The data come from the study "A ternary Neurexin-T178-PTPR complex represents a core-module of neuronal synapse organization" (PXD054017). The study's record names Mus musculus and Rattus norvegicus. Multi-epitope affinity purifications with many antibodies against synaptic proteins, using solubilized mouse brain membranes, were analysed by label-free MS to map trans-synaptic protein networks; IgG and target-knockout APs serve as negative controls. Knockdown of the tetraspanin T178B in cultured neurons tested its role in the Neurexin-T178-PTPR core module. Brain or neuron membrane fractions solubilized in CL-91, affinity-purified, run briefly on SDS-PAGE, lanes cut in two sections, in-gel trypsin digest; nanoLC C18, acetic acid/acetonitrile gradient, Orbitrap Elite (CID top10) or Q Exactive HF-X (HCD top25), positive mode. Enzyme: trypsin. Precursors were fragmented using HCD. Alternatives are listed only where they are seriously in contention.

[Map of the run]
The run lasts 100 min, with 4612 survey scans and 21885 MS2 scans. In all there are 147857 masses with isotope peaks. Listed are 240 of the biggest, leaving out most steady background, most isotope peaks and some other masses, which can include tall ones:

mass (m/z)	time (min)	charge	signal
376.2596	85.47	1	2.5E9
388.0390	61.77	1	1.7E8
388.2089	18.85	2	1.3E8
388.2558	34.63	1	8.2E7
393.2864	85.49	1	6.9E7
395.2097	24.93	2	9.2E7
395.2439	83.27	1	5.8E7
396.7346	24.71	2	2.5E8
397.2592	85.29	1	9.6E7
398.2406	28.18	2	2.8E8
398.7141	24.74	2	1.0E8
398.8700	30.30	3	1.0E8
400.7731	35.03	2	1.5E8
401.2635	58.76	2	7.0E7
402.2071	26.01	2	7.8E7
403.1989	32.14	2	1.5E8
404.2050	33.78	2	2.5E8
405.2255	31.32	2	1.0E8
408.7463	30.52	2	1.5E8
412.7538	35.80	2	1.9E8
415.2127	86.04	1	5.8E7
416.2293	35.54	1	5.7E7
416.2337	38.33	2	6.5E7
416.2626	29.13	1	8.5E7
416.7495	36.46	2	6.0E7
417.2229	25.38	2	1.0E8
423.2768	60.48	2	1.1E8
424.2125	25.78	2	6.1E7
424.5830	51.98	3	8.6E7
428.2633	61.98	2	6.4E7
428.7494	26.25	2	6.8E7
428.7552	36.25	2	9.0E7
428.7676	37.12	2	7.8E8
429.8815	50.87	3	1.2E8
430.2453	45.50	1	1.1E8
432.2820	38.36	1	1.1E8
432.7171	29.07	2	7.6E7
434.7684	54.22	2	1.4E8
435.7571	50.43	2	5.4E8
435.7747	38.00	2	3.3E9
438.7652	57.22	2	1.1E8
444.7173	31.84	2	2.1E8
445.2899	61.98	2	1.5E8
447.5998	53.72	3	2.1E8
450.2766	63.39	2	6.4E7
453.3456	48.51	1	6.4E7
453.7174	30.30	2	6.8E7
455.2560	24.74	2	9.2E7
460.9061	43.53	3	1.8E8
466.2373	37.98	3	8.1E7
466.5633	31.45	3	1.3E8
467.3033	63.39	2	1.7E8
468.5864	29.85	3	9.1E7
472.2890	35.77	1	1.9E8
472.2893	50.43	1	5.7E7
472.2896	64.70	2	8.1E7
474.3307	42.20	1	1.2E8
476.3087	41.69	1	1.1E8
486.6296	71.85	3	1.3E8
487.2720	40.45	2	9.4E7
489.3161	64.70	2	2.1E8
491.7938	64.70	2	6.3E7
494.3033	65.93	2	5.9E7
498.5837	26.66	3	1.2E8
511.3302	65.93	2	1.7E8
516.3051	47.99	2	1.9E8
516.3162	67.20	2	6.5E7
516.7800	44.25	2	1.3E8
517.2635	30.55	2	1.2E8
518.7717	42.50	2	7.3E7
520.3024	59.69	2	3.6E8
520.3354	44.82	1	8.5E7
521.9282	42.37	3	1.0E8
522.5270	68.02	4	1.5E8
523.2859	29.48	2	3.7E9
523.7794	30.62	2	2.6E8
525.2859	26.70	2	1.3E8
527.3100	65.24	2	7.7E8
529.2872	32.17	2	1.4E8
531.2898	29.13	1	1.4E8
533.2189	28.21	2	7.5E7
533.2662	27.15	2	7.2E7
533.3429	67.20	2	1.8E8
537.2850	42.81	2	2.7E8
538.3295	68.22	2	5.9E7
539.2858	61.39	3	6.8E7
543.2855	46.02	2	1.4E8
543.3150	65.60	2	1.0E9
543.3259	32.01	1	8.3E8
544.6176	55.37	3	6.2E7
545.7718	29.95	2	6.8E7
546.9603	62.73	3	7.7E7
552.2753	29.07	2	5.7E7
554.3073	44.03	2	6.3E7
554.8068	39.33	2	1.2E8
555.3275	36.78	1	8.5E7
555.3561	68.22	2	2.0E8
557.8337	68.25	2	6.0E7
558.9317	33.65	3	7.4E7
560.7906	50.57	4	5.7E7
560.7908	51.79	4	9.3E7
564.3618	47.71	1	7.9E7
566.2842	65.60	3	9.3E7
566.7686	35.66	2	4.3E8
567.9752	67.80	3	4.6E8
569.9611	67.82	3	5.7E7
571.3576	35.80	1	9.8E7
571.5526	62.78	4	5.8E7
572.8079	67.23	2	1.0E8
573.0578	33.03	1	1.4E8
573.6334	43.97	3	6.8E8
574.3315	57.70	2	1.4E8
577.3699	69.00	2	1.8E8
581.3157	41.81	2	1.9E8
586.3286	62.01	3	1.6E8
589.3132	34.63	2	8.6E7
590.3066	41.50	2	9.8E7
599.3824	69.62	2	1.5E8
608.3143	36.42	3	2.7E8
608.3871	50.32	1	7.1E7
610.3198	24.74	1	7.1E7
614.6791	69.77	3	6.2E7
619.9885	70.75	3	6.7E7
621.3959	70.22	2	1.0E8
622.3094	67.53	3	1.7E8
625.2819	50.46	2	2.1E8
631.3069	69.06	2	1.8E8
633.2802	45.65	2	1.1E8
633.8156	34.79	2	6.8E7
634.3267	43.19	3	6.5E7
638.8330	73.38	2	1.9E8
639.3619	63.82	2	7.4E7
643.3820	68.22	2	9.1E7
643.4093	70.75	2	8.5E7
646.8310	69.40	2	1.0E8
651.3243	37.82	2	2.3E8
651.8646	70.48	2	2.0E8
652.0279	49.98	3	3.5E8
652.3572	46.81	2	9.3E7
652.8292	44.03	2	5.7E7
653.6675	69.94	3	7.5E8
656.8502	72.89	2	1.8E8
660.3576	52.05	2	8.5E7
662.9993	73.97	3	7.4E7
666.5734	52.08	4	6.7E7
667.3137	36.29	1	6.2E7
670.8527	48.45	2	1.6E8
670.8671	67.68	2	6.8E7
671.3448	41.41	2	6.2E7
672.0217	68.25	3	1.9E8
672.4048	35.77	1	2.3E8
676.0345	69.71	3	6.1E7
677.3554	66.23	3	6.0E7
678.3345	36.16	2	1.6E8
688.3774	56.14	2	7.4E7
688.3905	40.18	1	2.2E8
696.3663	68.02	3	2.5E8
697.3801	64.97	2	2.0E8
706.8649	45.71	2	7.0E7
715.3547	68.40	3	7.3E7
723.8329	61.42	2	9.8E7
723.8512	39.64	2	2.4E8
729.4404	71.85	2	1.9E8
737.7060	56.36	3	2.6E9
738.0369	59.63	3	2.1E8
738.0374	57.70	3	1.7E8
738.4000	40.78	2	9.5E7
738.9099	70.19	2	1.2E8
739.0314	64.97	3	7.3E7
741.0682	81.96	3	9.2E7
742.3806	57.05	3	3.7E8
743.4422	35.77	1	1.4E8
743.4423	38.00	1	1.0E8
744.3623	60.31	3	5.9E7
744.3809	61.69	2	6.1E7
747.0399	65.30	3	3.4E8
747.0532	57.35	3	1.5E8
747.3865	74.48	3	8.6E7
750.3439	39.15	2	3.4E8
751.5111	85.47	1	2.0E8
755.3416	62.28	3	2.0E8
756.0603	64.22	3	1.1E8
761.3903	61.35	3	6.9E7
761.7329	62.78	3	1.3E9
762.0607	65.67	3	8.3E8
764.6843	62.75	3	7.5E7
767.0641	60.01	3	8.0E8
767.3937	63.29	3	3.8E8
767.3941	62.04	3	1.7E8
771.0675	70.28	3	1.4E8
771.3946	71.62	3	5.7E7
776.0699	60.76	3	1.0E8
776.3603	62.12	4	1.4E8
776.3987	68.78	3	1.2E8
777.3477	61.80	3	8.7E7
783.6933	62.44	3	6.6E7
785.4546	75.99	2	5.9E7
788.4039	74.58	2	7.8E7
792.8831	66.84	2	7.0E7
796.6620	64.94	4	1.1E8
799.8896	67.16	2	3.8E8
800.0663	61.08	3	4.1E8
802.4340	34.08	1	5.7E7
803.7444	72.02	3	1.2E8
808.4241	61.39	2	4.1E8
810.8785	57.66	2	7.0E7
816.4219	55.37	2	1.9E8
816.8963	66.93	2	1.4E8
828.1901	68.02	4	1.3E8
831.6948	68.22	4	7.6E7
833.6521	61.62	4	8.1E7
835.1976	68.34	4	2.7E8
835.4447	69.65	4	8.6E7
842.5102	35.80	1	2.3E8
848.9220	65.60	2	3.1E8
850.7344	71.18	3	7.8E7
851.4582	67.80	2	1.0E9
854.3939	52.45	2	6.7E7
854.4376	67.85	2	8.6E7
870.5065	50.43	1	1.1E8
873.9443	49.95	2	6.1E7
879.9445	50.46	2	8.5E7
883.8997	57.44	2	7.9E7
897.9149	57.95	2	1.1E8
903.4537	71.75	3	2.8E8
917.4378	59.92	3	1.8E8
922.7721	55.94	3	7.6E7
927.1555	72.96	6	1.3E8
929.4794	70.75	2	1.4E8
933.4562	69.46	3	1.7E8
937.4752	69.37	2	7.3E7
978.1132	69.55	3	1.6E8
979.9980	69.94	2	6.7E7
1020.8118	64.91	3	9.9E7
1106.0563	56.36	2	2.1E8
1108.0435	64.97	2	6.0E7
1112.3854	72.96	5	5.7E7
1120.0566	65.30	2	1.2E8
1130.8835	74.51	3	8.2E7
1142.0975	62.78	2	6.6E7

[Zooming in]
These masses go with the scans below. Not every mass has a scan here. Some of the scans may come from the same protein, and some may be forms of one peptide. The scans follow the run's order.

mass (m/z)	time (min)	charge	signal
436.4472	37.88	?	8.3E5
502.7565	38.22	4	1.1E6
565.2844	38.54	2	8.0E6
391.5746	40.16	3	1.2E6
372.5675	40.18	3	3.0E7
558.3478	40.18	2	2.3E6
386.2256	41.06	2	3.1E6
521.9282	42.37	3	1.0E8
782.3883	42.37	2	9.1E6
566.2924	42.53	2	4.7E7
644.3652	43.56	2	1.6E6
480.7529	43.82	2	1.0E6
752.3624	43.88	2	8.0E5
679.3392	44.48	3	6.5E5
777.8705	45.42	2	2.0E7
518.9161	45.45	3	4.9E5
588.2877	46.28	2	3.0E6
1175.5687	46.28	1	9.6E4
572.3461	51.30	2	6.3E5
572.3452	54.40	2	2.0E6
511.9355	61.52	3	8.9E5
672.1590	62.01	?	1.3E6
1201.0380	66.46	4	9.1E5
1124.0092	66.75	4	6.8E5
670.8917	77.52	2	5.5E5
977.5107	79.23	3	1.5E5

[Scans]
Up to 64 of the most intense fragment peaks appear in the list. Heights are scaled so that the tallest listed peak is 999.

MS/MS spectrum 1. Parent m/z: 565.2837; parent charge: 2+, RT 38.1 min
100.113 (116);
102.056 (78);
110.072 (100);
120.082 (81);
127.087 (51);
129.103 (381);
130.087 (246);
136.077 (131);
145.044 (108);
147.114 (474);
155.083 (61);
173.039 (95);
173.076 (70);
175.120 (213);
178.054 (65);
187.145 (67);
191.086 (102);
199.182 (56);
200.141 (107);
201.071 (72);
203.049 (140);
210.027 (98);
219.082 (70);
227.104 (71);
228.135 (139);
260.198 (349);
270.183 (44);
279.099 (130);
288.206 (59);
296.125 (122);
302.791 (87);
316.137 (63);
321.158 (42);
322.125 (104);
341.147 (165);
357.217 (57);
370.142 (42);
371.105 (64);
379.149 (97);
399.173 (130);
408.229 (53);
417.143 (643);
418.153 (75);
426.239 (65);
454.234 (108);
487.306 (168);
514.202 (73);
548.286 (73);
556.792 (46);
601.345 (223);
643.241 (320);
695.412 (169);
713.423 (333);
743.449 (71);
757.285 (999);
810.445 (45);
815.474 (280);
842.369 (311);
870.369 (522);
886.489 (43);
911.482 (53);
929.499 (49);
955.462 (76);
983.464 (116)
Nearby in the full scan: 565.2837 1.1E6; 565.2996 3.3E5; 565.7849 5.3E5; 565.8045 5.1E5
Assignments:
147.114	y1 +K
260.198	y2 +I
713.423	y6
357.217	y6++
810.445	y7 +D(-h2o)
911.482	y8 +T
219.082	b2 +M(ox)A
417.143	b4 +TD(-h2o)
514.202	b5 +P
643.241	b6 +E
757.285	b7 +N
870.369	b8 +I
983.464	b9 +I
129.103	y1-H2O
130.087	y1-NH3
695.412	y6-H2O
155.083	b2-CH4SO
201.071	b2-H2O
191.086	a2
842.369	a8
955.462	a9
200.141	internal NI-CO
227.104	internal PE
228.135	internal NI
296.125	internal TD(-h2o)P
341.147	internal PEN
454.234	internal PENI
102.056	imm E
Peptide candidates:
1. M(ox)ATD(-h2o)PENIIK - more likely than not, 80%
2. M(ox)AT(-h2o)DPENIIK - less likely, 10%
The peaks do not settle the modification site.

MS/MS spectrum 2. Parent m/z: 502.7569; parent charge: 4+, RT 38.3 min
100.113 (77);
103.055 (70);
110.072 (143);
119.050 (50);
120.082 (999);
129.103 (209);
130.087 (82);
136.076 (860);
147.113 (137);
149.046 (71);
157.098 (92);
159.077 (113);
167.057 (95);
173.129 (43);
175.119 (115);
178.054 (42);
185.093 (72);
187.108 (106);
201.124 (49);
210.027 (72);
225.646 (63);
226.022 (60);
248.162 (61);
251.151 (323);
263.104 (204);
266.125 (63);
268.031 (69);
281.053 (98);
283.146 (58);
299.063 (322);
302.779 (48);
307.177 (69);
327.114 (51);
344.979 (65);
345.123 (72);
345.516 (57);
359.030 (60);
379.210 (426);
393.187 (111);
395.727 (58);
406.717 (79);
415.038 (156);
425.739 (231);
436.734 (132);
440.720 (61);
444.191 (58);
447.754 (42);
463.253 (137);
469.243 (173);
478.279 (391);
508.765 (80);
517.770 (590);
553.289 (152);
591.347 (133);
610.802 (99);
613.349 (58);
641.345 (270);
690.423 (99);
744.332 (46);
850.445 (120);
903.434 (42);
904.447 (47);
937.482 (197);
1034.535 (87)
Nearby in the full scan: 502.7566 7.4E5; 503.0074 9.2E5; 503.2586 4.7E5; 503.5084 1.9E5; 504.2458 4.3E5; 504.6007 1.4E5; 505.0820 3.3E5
Assignments:
147.113	y1 +K
248.162	y2 +T
463.253	y5 +GGT
591.347	y6 +K
690.423	y7 +V
850.445	y8 +C(cam)
937.482	y9 +S
469.243	y9++
1034.535	y10 +P
517.770	y10++
345.516	y10+++
553.289	y11++ +A
610.802	y12++ +D
251.151	b2 +LH
379.210	b3 +Q
478.279	b4 +V
641.345	b5 +Y
903.434	b7 +FD
129.103	y1-H2O
130.087	y1-NH3
508.765	y10-H2O++
613.349	a5
157.098	internal PS-CO
159.077	internal GT
185.093	internal PS
263.104	internal FD
266.125	internal HQ
327.114	internal PSC(cam)-H2O
345.123	internal PSC(cam)
444.191	internal PSC(cam)V
110.072	imm H
120.082	imm F
136.076	imm Y
Peptide candidates:
1. LHQVYFDAPSC(cam)VKGGTTK - almost certain, 99%

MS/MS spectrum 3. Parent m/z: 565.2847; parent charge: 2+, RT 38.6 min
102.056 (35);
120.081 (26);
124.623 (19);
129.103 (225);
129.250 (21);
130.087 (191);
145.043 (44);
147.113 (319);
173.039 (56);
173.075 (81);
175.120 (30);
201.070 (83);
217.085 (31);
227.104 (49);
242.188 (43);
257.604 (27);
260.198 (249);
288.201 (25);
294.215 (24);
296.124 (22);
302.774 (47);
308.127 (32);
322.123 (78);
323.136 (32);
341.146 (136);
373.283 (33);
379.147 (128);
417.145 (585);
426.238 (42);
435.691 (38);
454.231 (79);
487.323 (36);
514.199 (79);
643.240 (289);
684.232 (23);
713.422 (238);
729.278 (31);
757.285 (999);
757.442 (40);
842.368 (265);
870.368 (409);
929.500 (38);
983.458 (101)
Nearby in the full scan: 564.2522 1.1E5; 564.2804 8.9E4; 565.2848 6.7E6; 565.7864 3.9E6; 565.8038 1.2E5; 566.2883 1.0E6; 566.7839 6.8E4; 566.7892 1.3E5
Assignments: -
Peptide candidates: no peptide assigned

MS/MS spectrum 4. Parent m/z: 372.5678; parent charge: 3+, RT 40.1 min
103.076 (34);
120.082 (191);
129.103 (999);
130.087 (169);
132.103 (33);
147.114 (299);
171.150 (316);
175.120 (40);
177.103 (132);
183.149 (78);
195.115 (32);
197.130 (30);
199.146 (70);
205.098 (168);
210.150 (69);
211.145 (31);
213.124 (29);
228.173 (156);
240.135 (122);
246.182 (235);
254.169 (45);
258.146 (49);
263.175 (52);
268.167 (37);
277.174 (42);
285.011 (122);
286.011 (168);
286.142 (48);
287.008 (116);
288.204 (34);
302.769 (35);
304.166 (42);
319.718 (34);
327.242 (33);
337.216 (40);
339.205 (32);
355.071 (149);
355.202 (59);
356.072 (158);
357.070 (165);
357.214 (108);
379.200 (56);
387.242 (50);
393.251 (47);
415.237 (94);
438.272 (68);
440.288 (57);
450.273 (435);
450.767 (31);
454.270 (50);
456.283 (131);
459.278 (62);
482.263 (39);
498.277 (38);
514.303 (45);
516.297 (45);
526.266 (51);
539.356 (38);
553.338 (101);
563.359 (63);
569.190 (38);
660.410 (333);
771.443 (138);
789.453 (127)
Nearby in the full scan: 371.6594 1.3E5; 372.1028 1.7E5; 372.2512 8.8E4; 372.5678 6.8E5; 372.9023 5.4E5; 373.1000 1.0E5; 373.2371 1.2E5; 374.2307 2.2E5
Assignments:
147.114	y1 +K
246.182	y2 +V
393.251	y3 +F
197.130	y3++
450.273	y4 +G
563.359	y5 +L
660.410	y6 +P
789.453	y7 +E
459.278	y8++ +K
199.146	b2 +VV
327.242	b3 +K
456.283	b4 +E
553.338	b5 +P
277.174	b5++
129.103	y1-H2O
130.087	y1-NH3
228.173	y2-H2O
771.443	y7-H2O
450.767	y8-NH3++
438.272	b4-H2O
268.167	b5-H2O++
171.150	a2
177.103	internal GF-CO
183.149	internal PL-CO
205.098	internal GF
211.145	internal PL
240.135	internal KE-H2O
258.146	internal KE
304.166	internal GFV
339.205	internal VKE-H2O
355.202	internal KEP
357.214	internal VKE
415.237	internal PLGF
454.270	internal VKEP
514.303	internal PLGFV
120.082	imm F
Peptide candidates:
1. VVKEPLGFVK - almost certain, 99%

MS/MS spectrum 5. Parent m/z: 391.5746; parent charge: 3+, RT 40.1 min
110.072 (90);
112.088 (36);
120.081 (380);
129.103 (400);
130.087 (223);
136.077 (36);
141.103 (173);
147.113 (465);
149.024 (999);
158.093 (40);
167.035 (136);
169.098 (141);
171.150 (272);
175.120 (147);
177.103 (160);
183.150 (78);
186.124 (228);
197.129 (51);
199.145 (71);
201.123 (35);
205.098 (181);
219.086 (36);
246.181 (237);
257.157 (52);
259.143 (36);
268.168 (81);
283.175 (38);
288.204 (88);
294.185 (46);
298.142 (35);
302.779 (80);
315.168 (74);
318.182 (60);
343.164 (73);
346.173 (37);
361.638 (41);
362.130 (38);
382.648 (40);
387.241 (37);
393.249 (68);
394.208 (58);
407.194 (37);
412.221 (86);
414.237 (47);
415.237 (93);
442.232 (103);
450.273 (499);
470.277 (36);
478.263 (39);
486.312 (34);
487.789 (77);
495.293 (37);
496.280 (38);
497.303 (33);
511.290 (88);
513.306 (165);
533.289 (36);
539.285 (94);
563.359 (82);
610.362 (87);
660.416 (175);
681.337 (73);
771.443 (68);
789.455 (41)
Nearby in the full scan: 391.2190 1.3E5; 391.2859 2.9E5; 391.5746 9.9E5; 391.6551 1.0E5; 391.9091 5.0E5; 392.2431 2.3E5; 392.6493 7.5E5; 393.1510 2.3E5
Compared with scan 4, this peptide measures about 57.02 Da heavier. The peaks in common include scan 4's y1, y2, y3, y3++, y4, y5, y6 and y7. Moved by the same mass, divided by the ion's charge: scan 4's b4 to 513.306, b5 to 610.362, y8++ to 487.789.
Assignments:
147.113	y1 +K
246.181	y2 +V
393.249	y3 +F
197.129	y3++
450.273	y4 +G
563.359	y5 +L
660.416	y6 +P
789.455	y7 +E
487.789	y8++ +K(cam)
199.145	b2 +VV
513.306	b4 +K(cam)E
257.157	b4++
610.362	b5 +P
129.103	y1-H2O
130.087	y1-NH3
771.443	y7-H2O
495.293	b4-H2O
496.280	b4-NH3
171.150	a2
177.103	internal GF-CO
205.098	internal GF
268.168	internal PLG
315.168	internal K(cam)E
318.182	internal LGF
394.208	internal K(cam)EP-H2O
412.221	internal K(cam)EP
414.237	internal VK(cam)E
415.237	internal PLGF
511.290	internal VK(cam)EP
120.081	imm F
Peptide candidates:
1. VVK(cam)EPLGFVK - more likely than not, 75%

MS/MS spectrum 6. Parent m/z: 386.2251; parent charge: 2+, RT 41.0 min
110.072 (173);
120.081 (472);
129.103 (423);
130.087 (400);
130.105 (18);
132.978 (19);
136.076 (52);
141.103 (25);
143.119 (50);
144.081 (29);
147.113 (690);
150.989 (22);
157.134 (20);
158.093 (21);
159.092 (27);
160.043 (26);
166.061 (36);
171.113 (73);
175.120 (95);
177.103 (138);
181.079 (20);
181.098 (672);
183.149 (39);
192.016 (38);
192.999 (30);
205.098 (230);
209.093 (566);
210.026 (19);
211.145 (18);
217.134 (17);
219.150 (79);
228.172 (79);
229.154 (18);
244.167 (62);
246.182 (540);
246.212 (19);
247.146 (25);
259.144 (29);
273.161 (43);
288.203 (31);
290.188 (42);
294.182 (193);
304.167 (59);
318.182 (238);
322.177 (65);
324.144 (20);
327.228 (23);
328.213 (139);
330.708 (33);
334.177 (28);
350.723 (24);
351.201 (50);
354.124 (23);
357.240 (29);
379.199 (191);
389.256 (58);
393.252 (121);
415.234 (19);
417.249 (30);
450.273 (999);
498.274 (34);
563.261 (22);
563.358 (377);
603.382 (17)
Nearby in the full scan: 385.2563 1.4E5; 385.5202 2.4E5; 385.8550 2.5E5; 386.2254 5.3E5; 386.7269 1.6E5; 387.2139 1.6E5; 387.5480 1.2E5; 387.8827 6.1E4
Compared with scan 4, the neutral mass is about 344.25 Da lighter. The peaks in common include that scan's y1, y2, y3, y4 and y5. Shifted by that mass: scan 4's b5 to 209.093 (b2 here).
Assignments:
147.113	y1 +K
246.182	y2 +V
393.252	y3 +F
450.273	y4 +G
563.358	y5 +L
330.708	y6++ +P
209.093	b2 +(pyro)-EP
322.177	b3 +L
379.199	b4 +G
129.103	y1-H2O
130.087	y1-NH3
228.172	y2-H2O
229.154	y2-NH3
304.167	b3-H2O
181.098	a2
294.182	a3
143.119	internal LG-CO
171.113	internal LG
177.103	internal GF-CO
183.149	internal PL-CO
205.098	internal GF
211.145	internal PL
219.150	internal FV-CO
247.146	internal FV
318.182	internal LGF
415.234	internal PLGF
417.249	internal LGFV
120.081	imm F
130.105	y1-H2O 13C
Peptide candidates:
1. (pyro)-EPLGFVK - highly likely, 90%

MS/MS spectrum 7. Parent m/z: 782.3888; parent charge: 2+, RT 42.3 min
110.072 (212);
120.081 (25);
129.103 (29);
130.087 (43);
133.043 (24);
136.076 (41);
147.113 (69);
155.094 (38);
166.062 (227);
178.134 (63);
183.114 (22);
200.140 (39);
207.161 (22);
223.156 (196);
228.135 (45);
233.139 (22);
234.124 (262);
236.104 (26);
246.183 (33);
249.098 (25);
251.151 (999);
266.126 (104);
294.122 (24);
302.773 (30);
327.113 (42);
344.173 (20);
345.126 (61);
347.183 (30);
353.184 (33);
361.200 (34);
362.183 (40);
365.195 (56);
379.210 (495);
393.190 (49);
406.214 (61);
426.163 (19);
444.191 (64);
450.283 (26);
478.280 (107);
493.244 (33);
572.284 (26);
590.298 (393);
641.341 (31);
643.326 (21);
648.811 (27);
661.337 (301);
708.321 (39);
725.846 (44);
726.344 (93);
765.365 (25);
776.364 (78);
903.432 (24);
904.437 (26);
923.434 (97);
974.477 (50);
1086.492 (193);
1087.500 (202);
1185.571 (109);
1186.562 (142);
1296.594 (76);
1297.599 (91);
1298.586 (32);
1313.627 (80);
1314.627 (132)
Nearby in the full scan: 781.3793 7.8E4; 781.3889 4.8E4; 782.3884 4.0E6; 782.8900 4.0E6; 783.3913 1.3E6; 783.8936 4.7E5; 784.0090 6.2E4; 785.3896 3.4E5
Against scan 2, the neutral mass is about 444.24 Da lighter. The peaks in common include that scan's b2, b3, b4, b5, b7 and y1. Shifted by that mass: that scan's y7 to 246.183 (y2 here), y8 to 406.214 (y3 here), y9 to 493.244 (y4 here), y10 to 590.298 (y5 here).
Assignments:
147.113	y1 +K
246.183	y2 +V
406.214	y3 +C(cam)
493.244	y4 +S
590.298	y5 +P
661.337	y6 +A
776.364	y7 +D
923.434	y8 +F
1086.492	y9 +Y
1185.571	y10 +V
1313.627	y11 +Q
725.846	y12++ +H
251.151	b2 +LH
379.210	b3 +Q
478.280	b4 +V
641.341	b5 +Y
903.432	b7 +FD
974.477	b8 +A
129.103	y1-H2O
130.087	y1-NH3
572.284	y5-H2O
643.326	y6-H2O
1296.594	y11-NH3
233.139	b2-H2O
361.200	b3-H2O
362.183	b3-NH3
223.156	a2
450.283	a4
200.140	internal QV-CO
228.135	internal QV
266.126	internal HQ
327.113	internal PSC(cam)-H2O
345.126	internal PSC(cam)
365.195	internal HQV
444.191	internal PSC(cam)V
110.072	imm H
120.081	imm F
133.043	imm C(cam)
136.076	imm Y
904.437	b7 13C
1087.500	y9 13C
1297.599	y11-NH3 13C
Peptide candidates:
1. LHQVYFDAPSC(cam)VK - almost certain, 99%

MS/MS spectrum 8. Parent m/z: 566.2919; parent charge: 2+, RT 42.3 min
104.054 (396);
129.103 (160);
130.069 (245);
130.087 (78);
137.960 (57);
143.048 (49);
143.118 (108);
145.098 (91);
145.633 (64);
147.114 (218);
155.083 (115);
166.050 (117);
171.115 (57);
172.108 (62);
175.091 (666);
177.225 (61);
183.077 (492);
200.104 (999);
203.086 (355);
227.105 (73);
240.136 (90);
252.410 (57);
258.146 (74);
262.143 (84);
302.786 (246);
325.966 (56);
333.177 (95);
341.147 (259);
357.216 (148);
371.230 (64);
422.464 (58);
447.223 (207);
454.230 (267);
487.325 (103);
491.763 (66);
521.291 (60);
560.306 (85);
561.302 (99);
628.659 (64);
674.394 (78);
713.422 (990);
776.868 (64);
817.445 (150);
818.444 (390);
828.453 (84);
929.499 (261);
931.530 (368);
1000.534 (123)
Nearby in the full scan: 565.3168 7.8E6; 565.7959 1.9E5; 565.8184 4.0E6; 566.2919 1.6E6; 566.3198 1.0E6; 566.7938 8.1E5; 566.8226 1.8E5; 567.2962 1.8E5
Assignments:
147.114	y1 +K
487.325	y4 +NII
713.422	y6 +PE
357.216	y6++
828.453	y7 +D
929.499	y8 +T
1000.534	y9 +A
203.086	b2 +MA
129.103	y1-H2O
130.087	y1-NH3
491.763	y9-H2O++
175.091	a2
341.147	internal PEN
454.230	internal PENI
104.054	imm M
Peptide candidates:
1. MATDPENIIK - almost certain, 99%

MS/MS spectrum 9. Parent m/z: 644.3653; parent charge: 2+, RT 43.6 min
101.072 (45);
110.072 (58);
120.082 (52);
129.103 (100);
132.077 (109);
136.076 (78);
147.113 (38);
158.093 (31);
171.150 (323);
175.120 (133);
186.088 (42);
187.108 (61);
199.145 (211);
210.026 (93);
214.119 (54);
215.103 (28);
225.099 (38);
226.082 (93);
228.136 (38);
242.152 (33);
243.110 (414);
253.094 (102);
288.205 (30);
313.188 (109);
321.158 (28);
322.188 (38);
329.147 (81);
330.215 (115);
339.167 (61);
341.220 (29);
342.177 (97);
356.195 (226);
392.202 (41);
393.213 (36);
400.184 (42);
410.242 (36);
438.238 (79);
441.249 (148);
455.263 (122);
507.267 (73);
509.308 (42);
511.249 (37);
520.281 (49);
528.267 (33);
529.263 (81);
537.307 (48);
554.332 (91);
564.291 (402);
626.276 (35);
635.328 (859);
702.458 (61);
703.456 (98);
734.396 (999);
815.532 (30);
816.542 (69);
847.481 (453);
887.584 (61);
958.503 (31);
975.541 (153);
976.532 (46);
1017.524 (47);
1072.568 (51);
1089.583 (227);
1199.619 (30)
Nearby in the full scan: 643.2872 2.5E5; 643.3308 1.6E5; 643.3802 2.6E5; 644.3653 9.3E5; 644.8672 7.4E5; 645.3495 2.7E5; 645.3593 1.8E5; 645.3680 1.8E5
Assignments:
175.120	y1 +R
322.188	y2 +F
507.267	y4 +GQ
564.291	y5 +G
635.328	y6 +A
734.396	y7 +V
847.481	y8 +L
975.541	y9 +Q
1089.583	y10 +N
199.145	b2 +VV
313.188	b3 +N
441.249	b4 +Q
554.332	b5 +L
158.093	y1-NH3
537.307	b5-NH3
171.150	a2
186.088	internal GQ
214.119	internal VN
228.136	internal VAG
242.152	internal QL
243.110	internal NQ
341.220	internal QLV
342.177	internal VNQ
356.195	internal NQL
455.263	internal VNQL
101.072	imm Q
120.082	imm F
Peptide candidates:
1. VVNQLVAGGQFR - almost certain, 99%

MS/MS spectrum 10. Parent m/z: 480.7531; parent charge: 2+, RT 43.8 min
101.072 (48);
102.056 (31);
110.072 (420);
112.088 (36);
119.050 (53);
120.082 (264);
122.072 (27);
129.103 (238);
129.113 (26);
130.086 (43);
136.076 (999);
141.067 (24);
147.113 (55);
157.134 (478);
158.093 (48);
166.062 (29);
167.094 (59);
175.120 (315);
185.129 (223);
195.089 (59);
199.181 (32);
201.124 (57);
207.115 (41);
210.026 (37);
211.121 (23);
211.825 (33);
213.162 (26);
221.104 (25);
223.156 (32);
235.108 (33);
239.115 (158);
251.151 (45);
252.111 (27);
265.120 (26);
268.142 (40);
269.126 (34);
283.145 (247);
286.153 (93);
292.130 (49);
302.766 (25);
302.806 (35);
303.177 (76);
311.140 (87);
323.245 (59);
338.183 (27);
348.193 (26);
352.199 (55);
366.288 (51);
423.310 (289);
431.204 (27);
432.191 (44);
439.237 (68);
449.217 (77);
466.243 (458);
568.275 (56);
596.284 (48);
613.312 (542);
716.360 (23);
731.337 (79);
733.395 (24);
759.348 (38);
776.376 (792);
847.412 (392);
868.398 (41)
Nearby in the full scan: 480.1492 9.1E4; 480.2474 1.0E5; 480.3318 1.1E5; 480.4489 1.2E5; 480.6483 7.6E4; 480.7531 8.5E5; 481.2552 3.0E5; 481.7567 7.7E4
Assignments:
175.120	y1 +R
303.177	y2 +Q
466.243	y3 +Y
613.312	y4 +F
776.376	y5 +Y
847.412	y6 +A
185.129	b2 +LA
348.193	b3 +Y
158.093	y1-NH3
286.153	y2-NH3
449.217	y3-NH3
596.284	y4-NH3
759.348	y5-NH3
157.134	a2
207.115	internal AY-CO
235.108	internal AY
283.145	internal YF-CO
292.130	internal YQ
311.140	internal YF
101.072	imm Q
112.088	imm R-NH3
120.082	imm F
129.113	imm R
136.076	imm Y
Peptide candidates:
1. LAYFYQR - almost certain, 99%

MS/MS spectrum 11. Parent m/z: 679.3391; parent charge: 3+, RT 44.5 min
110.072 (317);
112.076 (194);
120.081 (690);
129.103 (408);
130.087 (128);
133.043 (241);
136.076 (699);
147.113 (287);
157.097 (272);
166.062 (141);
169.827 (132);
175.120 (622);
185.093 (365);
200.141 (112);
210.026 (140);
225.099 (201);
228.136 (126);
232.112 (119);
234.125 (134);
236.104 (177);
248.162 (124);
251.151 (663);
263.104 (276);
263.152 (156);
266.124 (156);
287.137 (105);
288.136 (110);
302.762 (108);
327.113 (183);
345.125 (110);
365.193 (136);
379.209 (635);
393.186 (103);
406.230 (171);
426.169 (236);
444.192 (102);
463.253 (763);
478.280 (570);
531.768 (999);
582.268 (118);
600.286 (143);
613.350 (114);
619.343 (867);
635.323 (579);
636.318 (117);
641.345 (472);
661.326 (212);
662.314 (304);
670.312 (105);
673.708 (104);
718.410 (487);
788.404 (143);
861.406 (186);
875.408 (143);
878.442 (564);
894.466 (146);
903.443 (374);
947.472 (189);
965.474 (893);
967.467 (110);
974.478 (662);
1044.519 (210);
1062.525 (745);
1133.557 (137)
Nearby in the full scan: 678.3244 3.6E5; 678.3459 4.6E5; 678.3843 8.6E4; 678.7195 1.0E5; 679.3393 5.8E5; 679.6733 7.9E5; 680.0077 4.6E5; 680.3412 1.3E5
Relative to scan 2, the neutral mass is about 28.00 Da heavier. Recurring here: scan 2's b2, b3, b4, b5, b7, y1, y2 and y5. Shifted by that mass: that scan's y6 to 619.343, y7 to 718.410, y8 to 878.442, y9 to 965.474, y10 to 1062.525.
Assignments:
147.113	y1 +K
248.162	y2 +T
406.230	y4 +GT
463.253	y5 +G
619.343	y6 +K(fo)
718.410	y7 +V
878.442	y8 +C(cam)
965.474	y9 +S
1062.525	y10 +P
531.768	y10++
1133.557	y11 +A
251.151	b2 +LH
379.209	b3 +Q
478.280	b4 +V
641.345	b5 +Y
788.404	b6 +F
903.443	b7 +D
974.478	b8 +A
129.103	y1-H2O
130.087	y1-NH3
861.406	y8-NH3
947.472	y9-H2O
1044.519	y10-H2O
613.350	a5
157.097	internal PS-CO
185.093	internal PS
200.141	internal QV-CO
228.136	internal QV
263.104	internal FD
266.124	internal HQ
327.113	internal PSC(cam)-H2O
345.125	internal PSC(cam)
365.193	internal HQV
426.169	internal YFD
444.192	internal PSC(cam)V
600.286	internal PSC(cam)VK(fo)
110.072	imm H
120.081	imm F
133.043	imm C(cam)
136.076	imm Y
Peptide candidates:
1. LHQVYFDAPSC(cam)VK(fo)GGTTK - highly likely, 90%

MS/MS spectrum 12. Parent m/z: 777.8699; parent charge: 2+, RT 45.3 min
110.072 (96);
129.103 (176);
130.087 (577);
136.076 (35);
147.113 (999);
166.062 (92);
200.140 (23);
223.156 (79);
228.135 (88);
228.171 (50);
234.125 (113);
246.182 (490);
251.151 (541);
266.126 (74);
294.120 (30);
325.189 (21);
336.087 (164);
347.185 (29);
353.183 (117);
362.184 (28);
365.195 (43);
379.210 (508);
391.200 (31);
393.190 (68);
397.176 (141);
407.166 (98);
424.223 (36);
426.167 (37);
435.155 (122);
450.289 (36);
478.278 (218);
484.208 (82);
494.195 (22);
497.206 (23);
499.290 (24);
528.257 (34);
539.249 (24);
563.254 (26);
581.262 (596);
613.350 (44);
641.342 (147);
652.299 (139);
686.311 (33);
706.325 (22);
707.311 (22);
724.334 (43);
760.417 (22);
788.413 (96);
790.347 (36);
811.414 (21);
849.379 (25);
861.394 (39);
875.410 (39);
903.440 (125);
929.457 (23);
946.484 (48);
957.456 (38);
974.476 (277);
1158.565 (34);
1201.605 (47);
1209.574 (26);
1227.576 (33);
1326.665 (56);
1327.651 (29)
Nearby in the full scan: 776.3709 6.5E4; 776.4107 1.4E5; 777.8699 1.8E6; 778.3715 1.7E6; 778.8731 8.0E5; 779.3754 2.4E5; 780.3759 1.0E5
Compared with scan 7, this peptide measures about 9.04 Da lighter. The peaks in common include scan 7's b2, b3, b4, b5, b7, b8, y1 and y2. Shifted by that mass: that scan's y3 to 397.176, y4 to 484.208, y5 to 581.262, y6 to 652.299.
Assignments:
147.113	y1 +K
246.182	y2 +V
397.176	y3 +C(triox)
484.208	y4 +S
581.262	y5 +P
652.299	y6 +A
251.151	b2 +LH
379.210	b3 +Q
478.278	b4 +V
641.342	b5 +Y
788.413	b6 +F
903.440	b7 +D
974.476	b8 +A
1158.565	b10 +PS
129.103	y1-H2O
130.087	y1-NH3
228.171	y2-H2O
563.254	y5-H2O
362.184	b3-NH3
957.456	b8-NH3
223.156	a2
613.350	a5
760.417	a6
946.484	a8
200.140	internal QV-CO
228.135	internal QV
266.126	internal HQ
336.087	internal PSC(triox)
365.195	internal HQV
391.200	internal QVY
426.167	internal YFD
435.155	internal PSC(triox)V
497.206	internal YFDA
528.257	internal HQVY
110.072	imm H
136.076	imm Y
Peptide candidates:
1. LHQVYFDAPSC(triox)VK - highly likely, 90%

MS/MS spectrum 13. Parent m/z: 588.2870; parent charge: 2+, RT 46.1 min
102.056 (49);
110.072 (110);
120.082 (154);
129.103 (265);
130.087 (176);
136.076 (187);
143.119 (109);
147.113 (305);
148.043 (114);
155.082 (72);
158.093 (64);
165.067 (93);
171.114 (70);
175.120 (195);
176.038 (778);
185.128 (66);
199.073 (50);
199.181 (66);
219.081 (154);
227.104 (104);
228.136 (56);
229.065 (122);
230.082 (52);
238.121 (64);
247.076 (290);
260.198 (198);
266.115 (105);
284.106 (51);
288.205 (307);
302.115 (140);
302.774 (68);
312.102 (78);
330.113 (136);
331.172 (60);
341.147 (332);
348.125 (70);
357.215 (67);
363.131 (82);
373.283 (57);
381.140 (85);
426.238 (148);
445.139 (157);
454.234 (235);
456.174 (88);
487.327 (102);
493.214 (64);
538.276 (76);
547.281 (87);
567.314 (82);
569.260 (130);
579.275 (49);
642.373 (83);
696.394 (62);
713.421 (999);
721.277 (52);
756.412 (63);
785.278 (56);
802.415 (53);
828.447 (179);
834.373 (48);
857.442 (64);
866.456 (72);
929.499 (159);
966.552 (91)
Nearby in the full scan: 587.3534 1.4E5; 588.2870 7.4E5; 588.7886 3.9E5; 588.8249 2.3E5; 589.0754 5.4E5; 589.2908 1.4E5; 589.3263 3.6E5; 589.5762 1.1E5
Against scan 8, the neutral mass is about 43.99 Da heavier. The peaks in common include that scan's y1, y4, y6, y6++, y7 and y8. Shifted by that mass: scan 8's b2 to 247.076.
Assignments:
147.113	y1 +K
260.198	y2 +I
373.283	y3 +I
487.327	y4 +N
713.421	y6 +PE
357.215	y6++
828.447	y7 +D
929.499	y8 +T
176.038	b1 +(fo)-M(ox)
247.076	b2 +A
348.125	b3 +T
129.103	y1-H2O
130.087	y1-NH3
696.394	y6-NH3
229.065	b2-H2O
330.113	b3-H2O
445.139	b4-H2O
785.278	b7-H2O
148.043	a1
219.081	a2
227.104	internal PE
228.136	internal NI
341.147	internal PEN
454.234	internal PENI
456.174	internal DPEN
567.314	internal PENII
102.056	imm E
Peptide candidates:
1. (fo)-M(ox)ATDPENIIK - highly likely, 90%

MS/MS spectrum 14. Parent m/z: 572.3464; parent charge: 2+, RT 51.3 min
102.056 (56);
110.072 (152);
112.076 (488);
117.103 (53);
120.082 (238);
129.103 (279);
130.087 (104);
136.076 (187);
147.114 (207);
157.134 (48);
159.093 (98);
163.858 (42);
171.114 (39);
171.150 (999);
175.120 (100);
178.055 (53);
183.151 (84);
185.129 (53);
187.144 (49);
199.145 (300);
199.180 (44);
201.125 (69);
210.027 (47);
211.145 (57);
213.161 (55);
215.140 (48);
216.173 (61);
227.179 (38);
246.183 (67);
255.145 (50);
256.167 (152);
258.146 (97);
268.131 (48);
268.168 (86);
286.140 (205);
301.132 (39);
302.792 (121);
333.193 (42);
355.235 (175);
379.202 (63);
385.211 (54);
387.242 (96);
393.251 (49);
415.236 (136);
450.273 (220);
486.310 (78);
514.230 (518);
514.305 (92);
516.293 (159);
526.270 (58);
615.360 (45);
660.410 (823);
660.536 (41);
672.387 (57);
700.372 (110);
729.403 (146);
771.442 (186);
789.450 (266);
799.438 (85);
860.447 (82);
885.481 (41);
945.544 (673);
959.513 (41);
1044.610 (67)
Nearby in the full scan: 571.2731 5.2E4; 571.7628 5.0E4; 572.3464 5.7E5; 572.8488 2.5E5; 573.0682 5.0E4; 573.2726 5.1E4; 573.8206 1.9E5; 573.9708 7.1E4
Relative to scan 4, the neutral mass is about 28.00 Da heavier. Shared peaks include that scan's b2, y1, y2, y3, y4, y6 and y7. Shifted by that mass: scan 4's b3 to 355.235.
Assignments:
147.114	y1 +K
246.183	y2 +V
393.251	y3 +F
450.273	y4 +G
660.410	y6 +PL
789.450	y7 +E
945.544	y8 +K(fo)
1044.610	y9 +V
199.145	b2 +VV
355.235	b3 +K(fo)
129.103	y1-H2O
130.087	y1-NH3
771.442	y7-H2O
171.150	a2
171.114	internal LG
183.151	internal PL-CO
211.145	internal PL
256.167	internal VK(fo)
258.146	internal K(fo)E-CO
268.131	internal K(fo)E-H2O
268.168	internal PLG
286.140	internal K(fo)E
385.211	internal VK(fo)E
415.236	internal PLGF
514.305	internal PLGFV
102.056	imm E
120.082	imm F
Peptide candidates:
1. VVK(fo)EPLGFVK - highly likely, 90%

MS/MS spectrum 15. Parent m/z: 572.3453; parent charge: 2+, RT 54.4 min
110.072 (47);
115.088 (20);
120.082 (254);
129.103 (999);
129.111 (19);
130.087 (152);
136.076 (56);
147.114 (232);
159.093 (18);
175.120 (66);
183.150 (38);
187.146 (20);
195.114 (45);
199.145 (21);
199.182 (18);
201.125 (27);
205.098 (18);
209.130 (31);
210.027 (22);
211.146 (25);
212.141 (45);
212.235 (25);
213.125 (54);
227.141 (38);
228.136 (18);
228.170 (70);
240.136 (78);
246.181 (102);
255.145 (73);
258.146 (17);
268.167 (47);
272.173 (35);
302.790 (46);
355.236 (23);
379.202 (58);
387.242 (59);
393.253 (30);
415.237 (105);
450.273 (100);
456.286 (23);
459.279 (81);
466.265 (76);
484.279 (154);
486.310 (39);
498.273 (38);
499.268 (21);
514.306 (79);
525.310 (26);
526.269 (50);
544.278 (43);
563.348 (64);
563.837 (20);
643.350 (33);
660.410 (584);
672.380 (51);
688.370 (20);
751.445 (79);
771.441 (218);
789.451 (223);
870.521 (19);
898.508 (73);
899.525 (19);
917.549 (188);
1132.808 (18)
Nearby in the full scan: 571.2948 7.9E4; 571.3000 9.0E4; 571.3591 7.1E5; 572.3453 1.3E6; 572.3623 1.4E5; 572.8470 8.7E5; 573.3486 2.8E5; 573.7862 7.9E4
Same precursor as scan 14, but 3 min later. A modification may sit on another residue here, which would move the fragments between the two sites. Shared peaks include that scan's b3, y1, y2, y3, y4, y6 and y7.
Assignments:
147.114	y1 +K
246.181	y2 +V
393.253	y3 +F
450.273	y4 +G
660.410	y6 +PL
789.451	y7 +E
917.549	y8 +K
459.279	y8++
227.141	b2 +(fo)-VV
355.236	b3 +K
484.279	b4 +E
751.445	b7 +PLG
898.508	b8 +F
129.103	y1-H2O
130.087	y1-NH3
228.170	y2-H2O
771.441	y7-H2O
209.130	b2-H2O
466.265	b4-H2O
199.145	a2
456.286	a4
563.837	p-NH3++
183.150	internal PL-CO
205.098	internal GF
211.146	internal PL
240.136	internal KE-H2O
258.146	internal KE
268.167	internal PLG
415.237	internal PLGF
514.306	internal PLGFV
120.082	imm F
Peptide candidates:
1. (fo)-VVKEPLGFVK - highly likely, 90%

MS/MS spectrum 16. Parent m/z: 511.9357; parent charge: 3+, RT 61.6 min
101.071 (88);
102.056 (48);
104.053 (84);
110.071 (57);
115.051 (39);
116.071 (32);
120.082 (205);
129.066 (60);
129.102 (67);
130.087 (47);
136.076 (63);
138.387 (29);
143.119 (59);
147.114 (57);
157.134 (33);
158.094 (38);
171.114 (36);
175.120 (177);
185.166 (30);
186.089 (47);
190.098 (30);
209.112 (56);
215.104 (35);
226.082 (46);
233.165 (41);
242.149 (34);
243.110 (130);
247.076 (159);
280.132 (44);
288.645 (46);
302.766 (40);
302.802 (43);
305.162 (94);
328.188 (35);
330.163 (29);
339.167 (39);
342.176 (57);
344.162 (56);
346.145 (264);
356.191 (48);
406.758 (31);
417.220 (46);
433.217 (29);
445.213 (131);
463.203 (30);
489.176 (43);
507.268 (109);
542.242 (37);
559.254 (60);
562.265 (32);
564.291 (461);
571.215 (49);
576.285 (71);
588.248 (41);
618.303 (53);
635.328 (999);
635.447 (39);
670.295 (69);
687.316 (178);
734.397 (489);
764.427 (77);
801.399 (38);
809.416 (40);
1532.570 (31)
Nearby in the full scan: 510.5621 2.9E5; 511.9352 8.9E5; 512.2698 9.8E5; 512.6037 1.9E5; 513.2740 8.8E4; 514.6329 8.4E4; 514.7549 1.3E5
Relative to scan 9, this peptide measures about 246.07 Da heavier. Recurring here: that scan's y1, y4, y5, y6 and y7. Moved by the same mass: that scan's b2 to 445.213 (b4 here), b3 to 559.254 (b5 here), b4 to 687.316 (b6 here).
Assignments:
175.120	y1 +R
507.268	y4 +GQF
564.291	y5 +G
635.328	y6 +A
734.397	y7 +V
247.076	b2 +MD
346.145	b3 +V
445.213	b4 +V
559.254	b5 +N
687.316	b6 +Q
158.094	y1-NH3
305.162	y2-NH3
433.217	y3-NH3
618.303	y6-NH3
670.295	b6-NH3
417.220	a4
115.051	internal GG
129.066	internal AG
143.119	internal VA-CO
171.114	internal VA
186.089	internal GQ
215.104	internal DV
242.149	internal QL
243.110	internal NQ
342.176	internal VNQ
356.191	internal NQL
101.071	imm Q
104.053	imm M
120.082	imm F
Peptide candidates:
1. MDVVNQLVAGGQFR - almost certain, 99%

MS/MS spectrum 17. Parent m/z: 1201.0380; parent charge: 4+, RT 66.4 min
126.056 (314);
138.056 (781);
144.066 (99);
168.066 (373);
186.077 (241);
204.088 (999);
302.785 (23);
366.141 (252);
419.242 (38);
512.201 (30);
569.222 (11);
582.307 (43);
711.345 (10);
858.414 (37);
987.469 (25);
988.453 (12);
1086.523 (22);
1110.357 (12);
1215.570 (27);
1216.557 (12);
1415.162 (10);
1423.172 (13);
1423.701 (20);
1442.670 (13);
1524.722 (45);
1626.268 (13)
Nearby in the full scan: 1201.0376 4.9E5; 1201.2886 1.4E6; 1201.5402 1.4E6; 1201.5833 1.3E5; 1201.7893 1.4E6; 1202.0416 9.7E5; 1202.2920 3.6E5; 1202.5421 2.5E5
Assignments:
419.242	y3 +PFR
582.307	y4 +Y
711.345	y5 +E
858.414	y6 +F
987.469	y7 +E
1086.523	y8 +V
1215.570	y9 +E
1442.670	y11 +NI
138.056	HexNAc fragment
144.066	HexNAc fragment
168.066	HexNAc-2H2O
186.077	HexNAc-H2O
204.088	HexNAc
366.141	HexHexNAc
512.201	HexHexNAcFuc
1423.172	Y0++
1524.722	Y1++
1626.268	Y2++
569.222	internal EFEY
Peptide candidates:
1. LSVEC(cam)ANKTESALNIEVEFEYPFR plus an N-glycan near 1956 Da; its composition is open - highly likely, 90%

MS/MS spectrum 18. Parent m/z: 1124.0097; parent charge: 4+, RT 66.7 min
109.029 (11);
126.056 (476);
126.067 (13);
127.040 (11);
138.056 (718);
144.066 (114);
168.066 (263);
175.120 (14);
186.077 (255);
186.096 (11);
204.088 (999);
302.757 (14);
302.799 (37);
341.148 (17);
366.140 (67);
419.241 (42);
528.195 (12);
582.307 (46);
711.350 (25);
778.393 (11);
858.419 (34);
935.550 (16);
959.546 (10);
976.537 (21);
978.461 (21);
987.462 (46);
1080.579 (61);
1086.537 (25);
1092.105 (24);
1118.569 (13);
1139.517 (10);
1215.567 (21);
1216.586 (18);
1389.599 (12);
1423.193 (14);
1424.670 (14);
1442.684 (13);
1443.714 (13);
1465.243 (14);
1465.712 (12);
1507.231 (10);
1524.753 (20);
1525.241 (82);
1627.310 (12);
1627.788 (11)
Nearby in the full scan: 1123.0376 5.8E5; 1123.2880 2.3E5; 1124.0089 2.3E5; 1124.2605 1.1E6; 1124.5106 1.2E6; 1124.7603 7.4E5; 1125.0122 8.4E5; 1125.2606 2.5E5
Assignments:
175.120	y1 +R
419.241	y3 +PF
582.307	y4 +Y
711.350	y5 +E
858.419	y6 +F
987.462	y7 +E
1086.537	y8 +V
1215.567	y9 +E
778.393	y12++ +LNI
138.056	HexNAc fragment
144.066	HexNAc fragment
168.066	HexNAc-2H2O
186.077	HexNAc-H2O
204.088	HexNAc
366.140	HexHexNAc
528.195	Hex2HexNAc
1423.193	Y0++
1524.753	Y1++
Peptide candidates:
1. LSVEC(cam)ANKTESALNIEVEFEYPFR, glycosylated (about 1648 Da of glycan, composition uncertain) - highly likely, 90%

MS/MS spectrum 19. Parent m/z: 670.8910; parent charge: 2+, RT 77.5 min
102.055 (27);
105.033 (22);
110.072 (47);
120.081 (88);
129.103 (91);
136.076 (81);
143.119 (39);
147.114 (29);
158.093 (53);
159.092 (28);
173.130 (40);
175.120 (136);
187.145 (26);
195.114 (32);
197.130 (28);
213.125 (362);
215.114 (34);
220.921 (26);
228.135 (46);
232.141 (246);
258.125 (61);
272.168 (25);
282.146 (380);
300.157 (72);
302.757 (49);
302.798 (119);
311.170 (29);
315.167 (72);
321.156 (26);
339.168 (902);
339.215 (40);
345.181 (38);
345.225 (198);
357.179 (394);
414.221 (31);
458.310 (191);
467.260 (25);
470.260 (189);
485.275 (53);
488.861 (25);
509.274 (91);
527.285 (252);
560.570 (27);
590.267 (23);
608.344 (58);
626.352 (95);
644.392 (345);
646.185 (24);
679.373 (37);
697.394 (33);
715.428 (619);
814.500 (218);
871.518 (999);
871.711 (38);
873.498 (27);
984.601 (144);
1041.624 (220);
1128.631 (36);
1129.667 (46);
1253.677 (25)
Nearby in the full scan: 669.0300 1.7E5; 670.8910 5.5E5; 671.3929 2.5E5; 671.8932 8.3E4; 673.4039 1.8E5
Assignments:
175.120	y1 +R
232.141	y2 +G
345.225	y3 +I
458.310	y4 +I
644.392	y5 +W
715.428	y6 +A
814.500	y7 +V
871.518	y8 +G
984.601	y9 +L
1041.624	y10 +G
213.125	b2 +(fo)-IA
300.157	b3 +S
357.179	b4 +G
470.260	b5 +L
527.285	b6 +G
626.352	b7 +V
697.394	b8 +A
158.093	y1-NH3
215.114	y2-NH3
195.114	b2-H2O
282.146	b3-H2O
339.168	b4-H2O
509.274	b6-H2O
608.344	b7-H2O
679.373	b8-H2O
228.135	internal GLG
258.125	internal AW
315.167	internal SGLG
159.092	imm W
Peptide candidates:
1. (fo)-IASGLGVAWIIGR - highly likely, 90%

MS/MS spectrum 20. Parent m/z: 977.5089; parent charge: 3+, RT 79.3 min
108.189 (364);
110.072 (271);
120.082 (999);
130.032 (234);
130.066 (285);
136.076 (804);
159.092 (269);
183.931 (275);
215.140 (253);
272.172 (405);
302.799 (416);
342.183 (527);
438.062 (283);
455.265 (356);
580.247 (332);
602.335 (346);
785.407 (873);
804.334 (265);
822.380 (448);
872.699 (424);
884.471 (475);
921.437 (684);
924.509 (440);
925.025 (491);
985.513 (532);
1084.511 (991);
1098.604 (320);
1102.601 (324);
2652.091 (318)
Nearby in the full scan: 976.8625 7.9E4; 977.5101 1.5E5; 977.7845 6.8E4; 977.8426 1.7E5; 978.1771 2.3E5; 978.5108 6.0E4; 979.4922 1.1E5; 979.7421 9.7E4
Assignments:
272.172	y2 +PR
785.407	y7
884.471	y8 +V
985.513	y9 +T
1098.604	y10 +L
580.247	b5
822.380	b7 +LE
921.437	b8 +V
1084.511	b9 +Y
215.140	internal TL
342.183	internal PPF
455.265	internal PPFL
602.335	internal PPFLF
110.072	imm H
120.082	imm F
136.076	imm Y
Peptide candidates:
1. (fo)-AHQNTLEVYPPFLFFLTVGGVYHPR - less likely, 25%
2. AHQNT(fo)LEVYPPFLFFLTVGGVYHPR - less likely, 5%
The peaks do not settle the modification site.

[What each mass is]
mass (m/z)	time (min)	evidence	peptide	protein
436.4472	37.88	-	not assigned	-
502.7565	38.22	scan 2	LHQVYFDAPSC(cam)VKGGTTK	Syp
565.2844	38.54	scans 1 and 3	M(ox)ATD(-h2o)PENIIK (site uncertain)	Syp
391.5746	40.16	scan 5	VVK(cam)EPLGFVK (uncertain)	Syp, if the peptide is right
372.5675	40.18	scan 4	VVKEPLGFVK	Syp
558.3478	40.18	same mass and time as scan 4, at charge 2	VVKEPLGFVK	Syp
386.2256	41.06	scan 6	(pyro)-EPLGFVK	Syp
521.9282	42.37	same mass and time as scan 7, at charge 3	LHQVYFDAPSC(cam)VK	Syp
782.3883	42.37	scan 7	LHQVYFDAPSC(cam)VK	Syp
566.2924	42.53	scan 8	MATDPENIIK	Syp
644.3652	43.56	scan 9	VVNQLVAGGQFR	Syp
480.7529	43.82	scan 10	LAYFYQR	Srp54
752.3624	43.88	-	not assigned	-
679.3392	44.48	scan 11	LHQVYFDAPSC(cam)VK(fo)GGTTK	Syp
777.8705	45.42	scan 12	LHQVYFDAPSC(triox)VK	Syp
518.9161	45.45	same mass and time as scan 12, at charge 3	LHQVYFDAPSC(triox)VK	Syp
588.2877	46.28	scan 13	(fo)-M(ox)ATDPENIIK	Syp
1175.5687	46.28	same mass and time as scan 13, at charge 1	(fo)-M(ox)ATDPENIIK	Syp
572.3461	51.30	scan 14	VVK(fo)EPLGFVK	Syp
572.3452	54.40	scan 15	(fo)-VVKEPLGFVK	Syp
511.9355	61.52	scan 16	MDVVNQLVAGGQFR	Syp
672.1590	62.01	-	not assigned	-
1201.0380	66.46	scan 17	LSVEC(cam)ANKTESALNIEVEFEYPFR, glycosylated (about 1956 Da of glycan, composition uncertain)	Syp
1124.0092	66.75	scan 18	LSVEC(cam)ANKTESALNIEVEFEYPFR, glycosylated (about 1648 Da of glycan, composition uncertain)	Syp
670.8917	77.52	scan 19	(fo)-IASGLGVAWIIGR	Mgst3
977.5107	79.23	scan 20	(fo)-AHQNTLEVYPPFLFFLTVGGVYHPR (only a guess)	Mgst3, if the peptide is right

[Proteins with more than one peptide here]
- Scans 1, 2, 4, 6, 7, 8, 9, 11, 12, 13, 14, 15, 16, 17 and 18: 8 peptides of Synaptophysin (Syp, Q62277, Mus musculus). These scans cover residues 7-30, 53-94 and 170-179 of its 314 residues. Scan 5 may belong here too.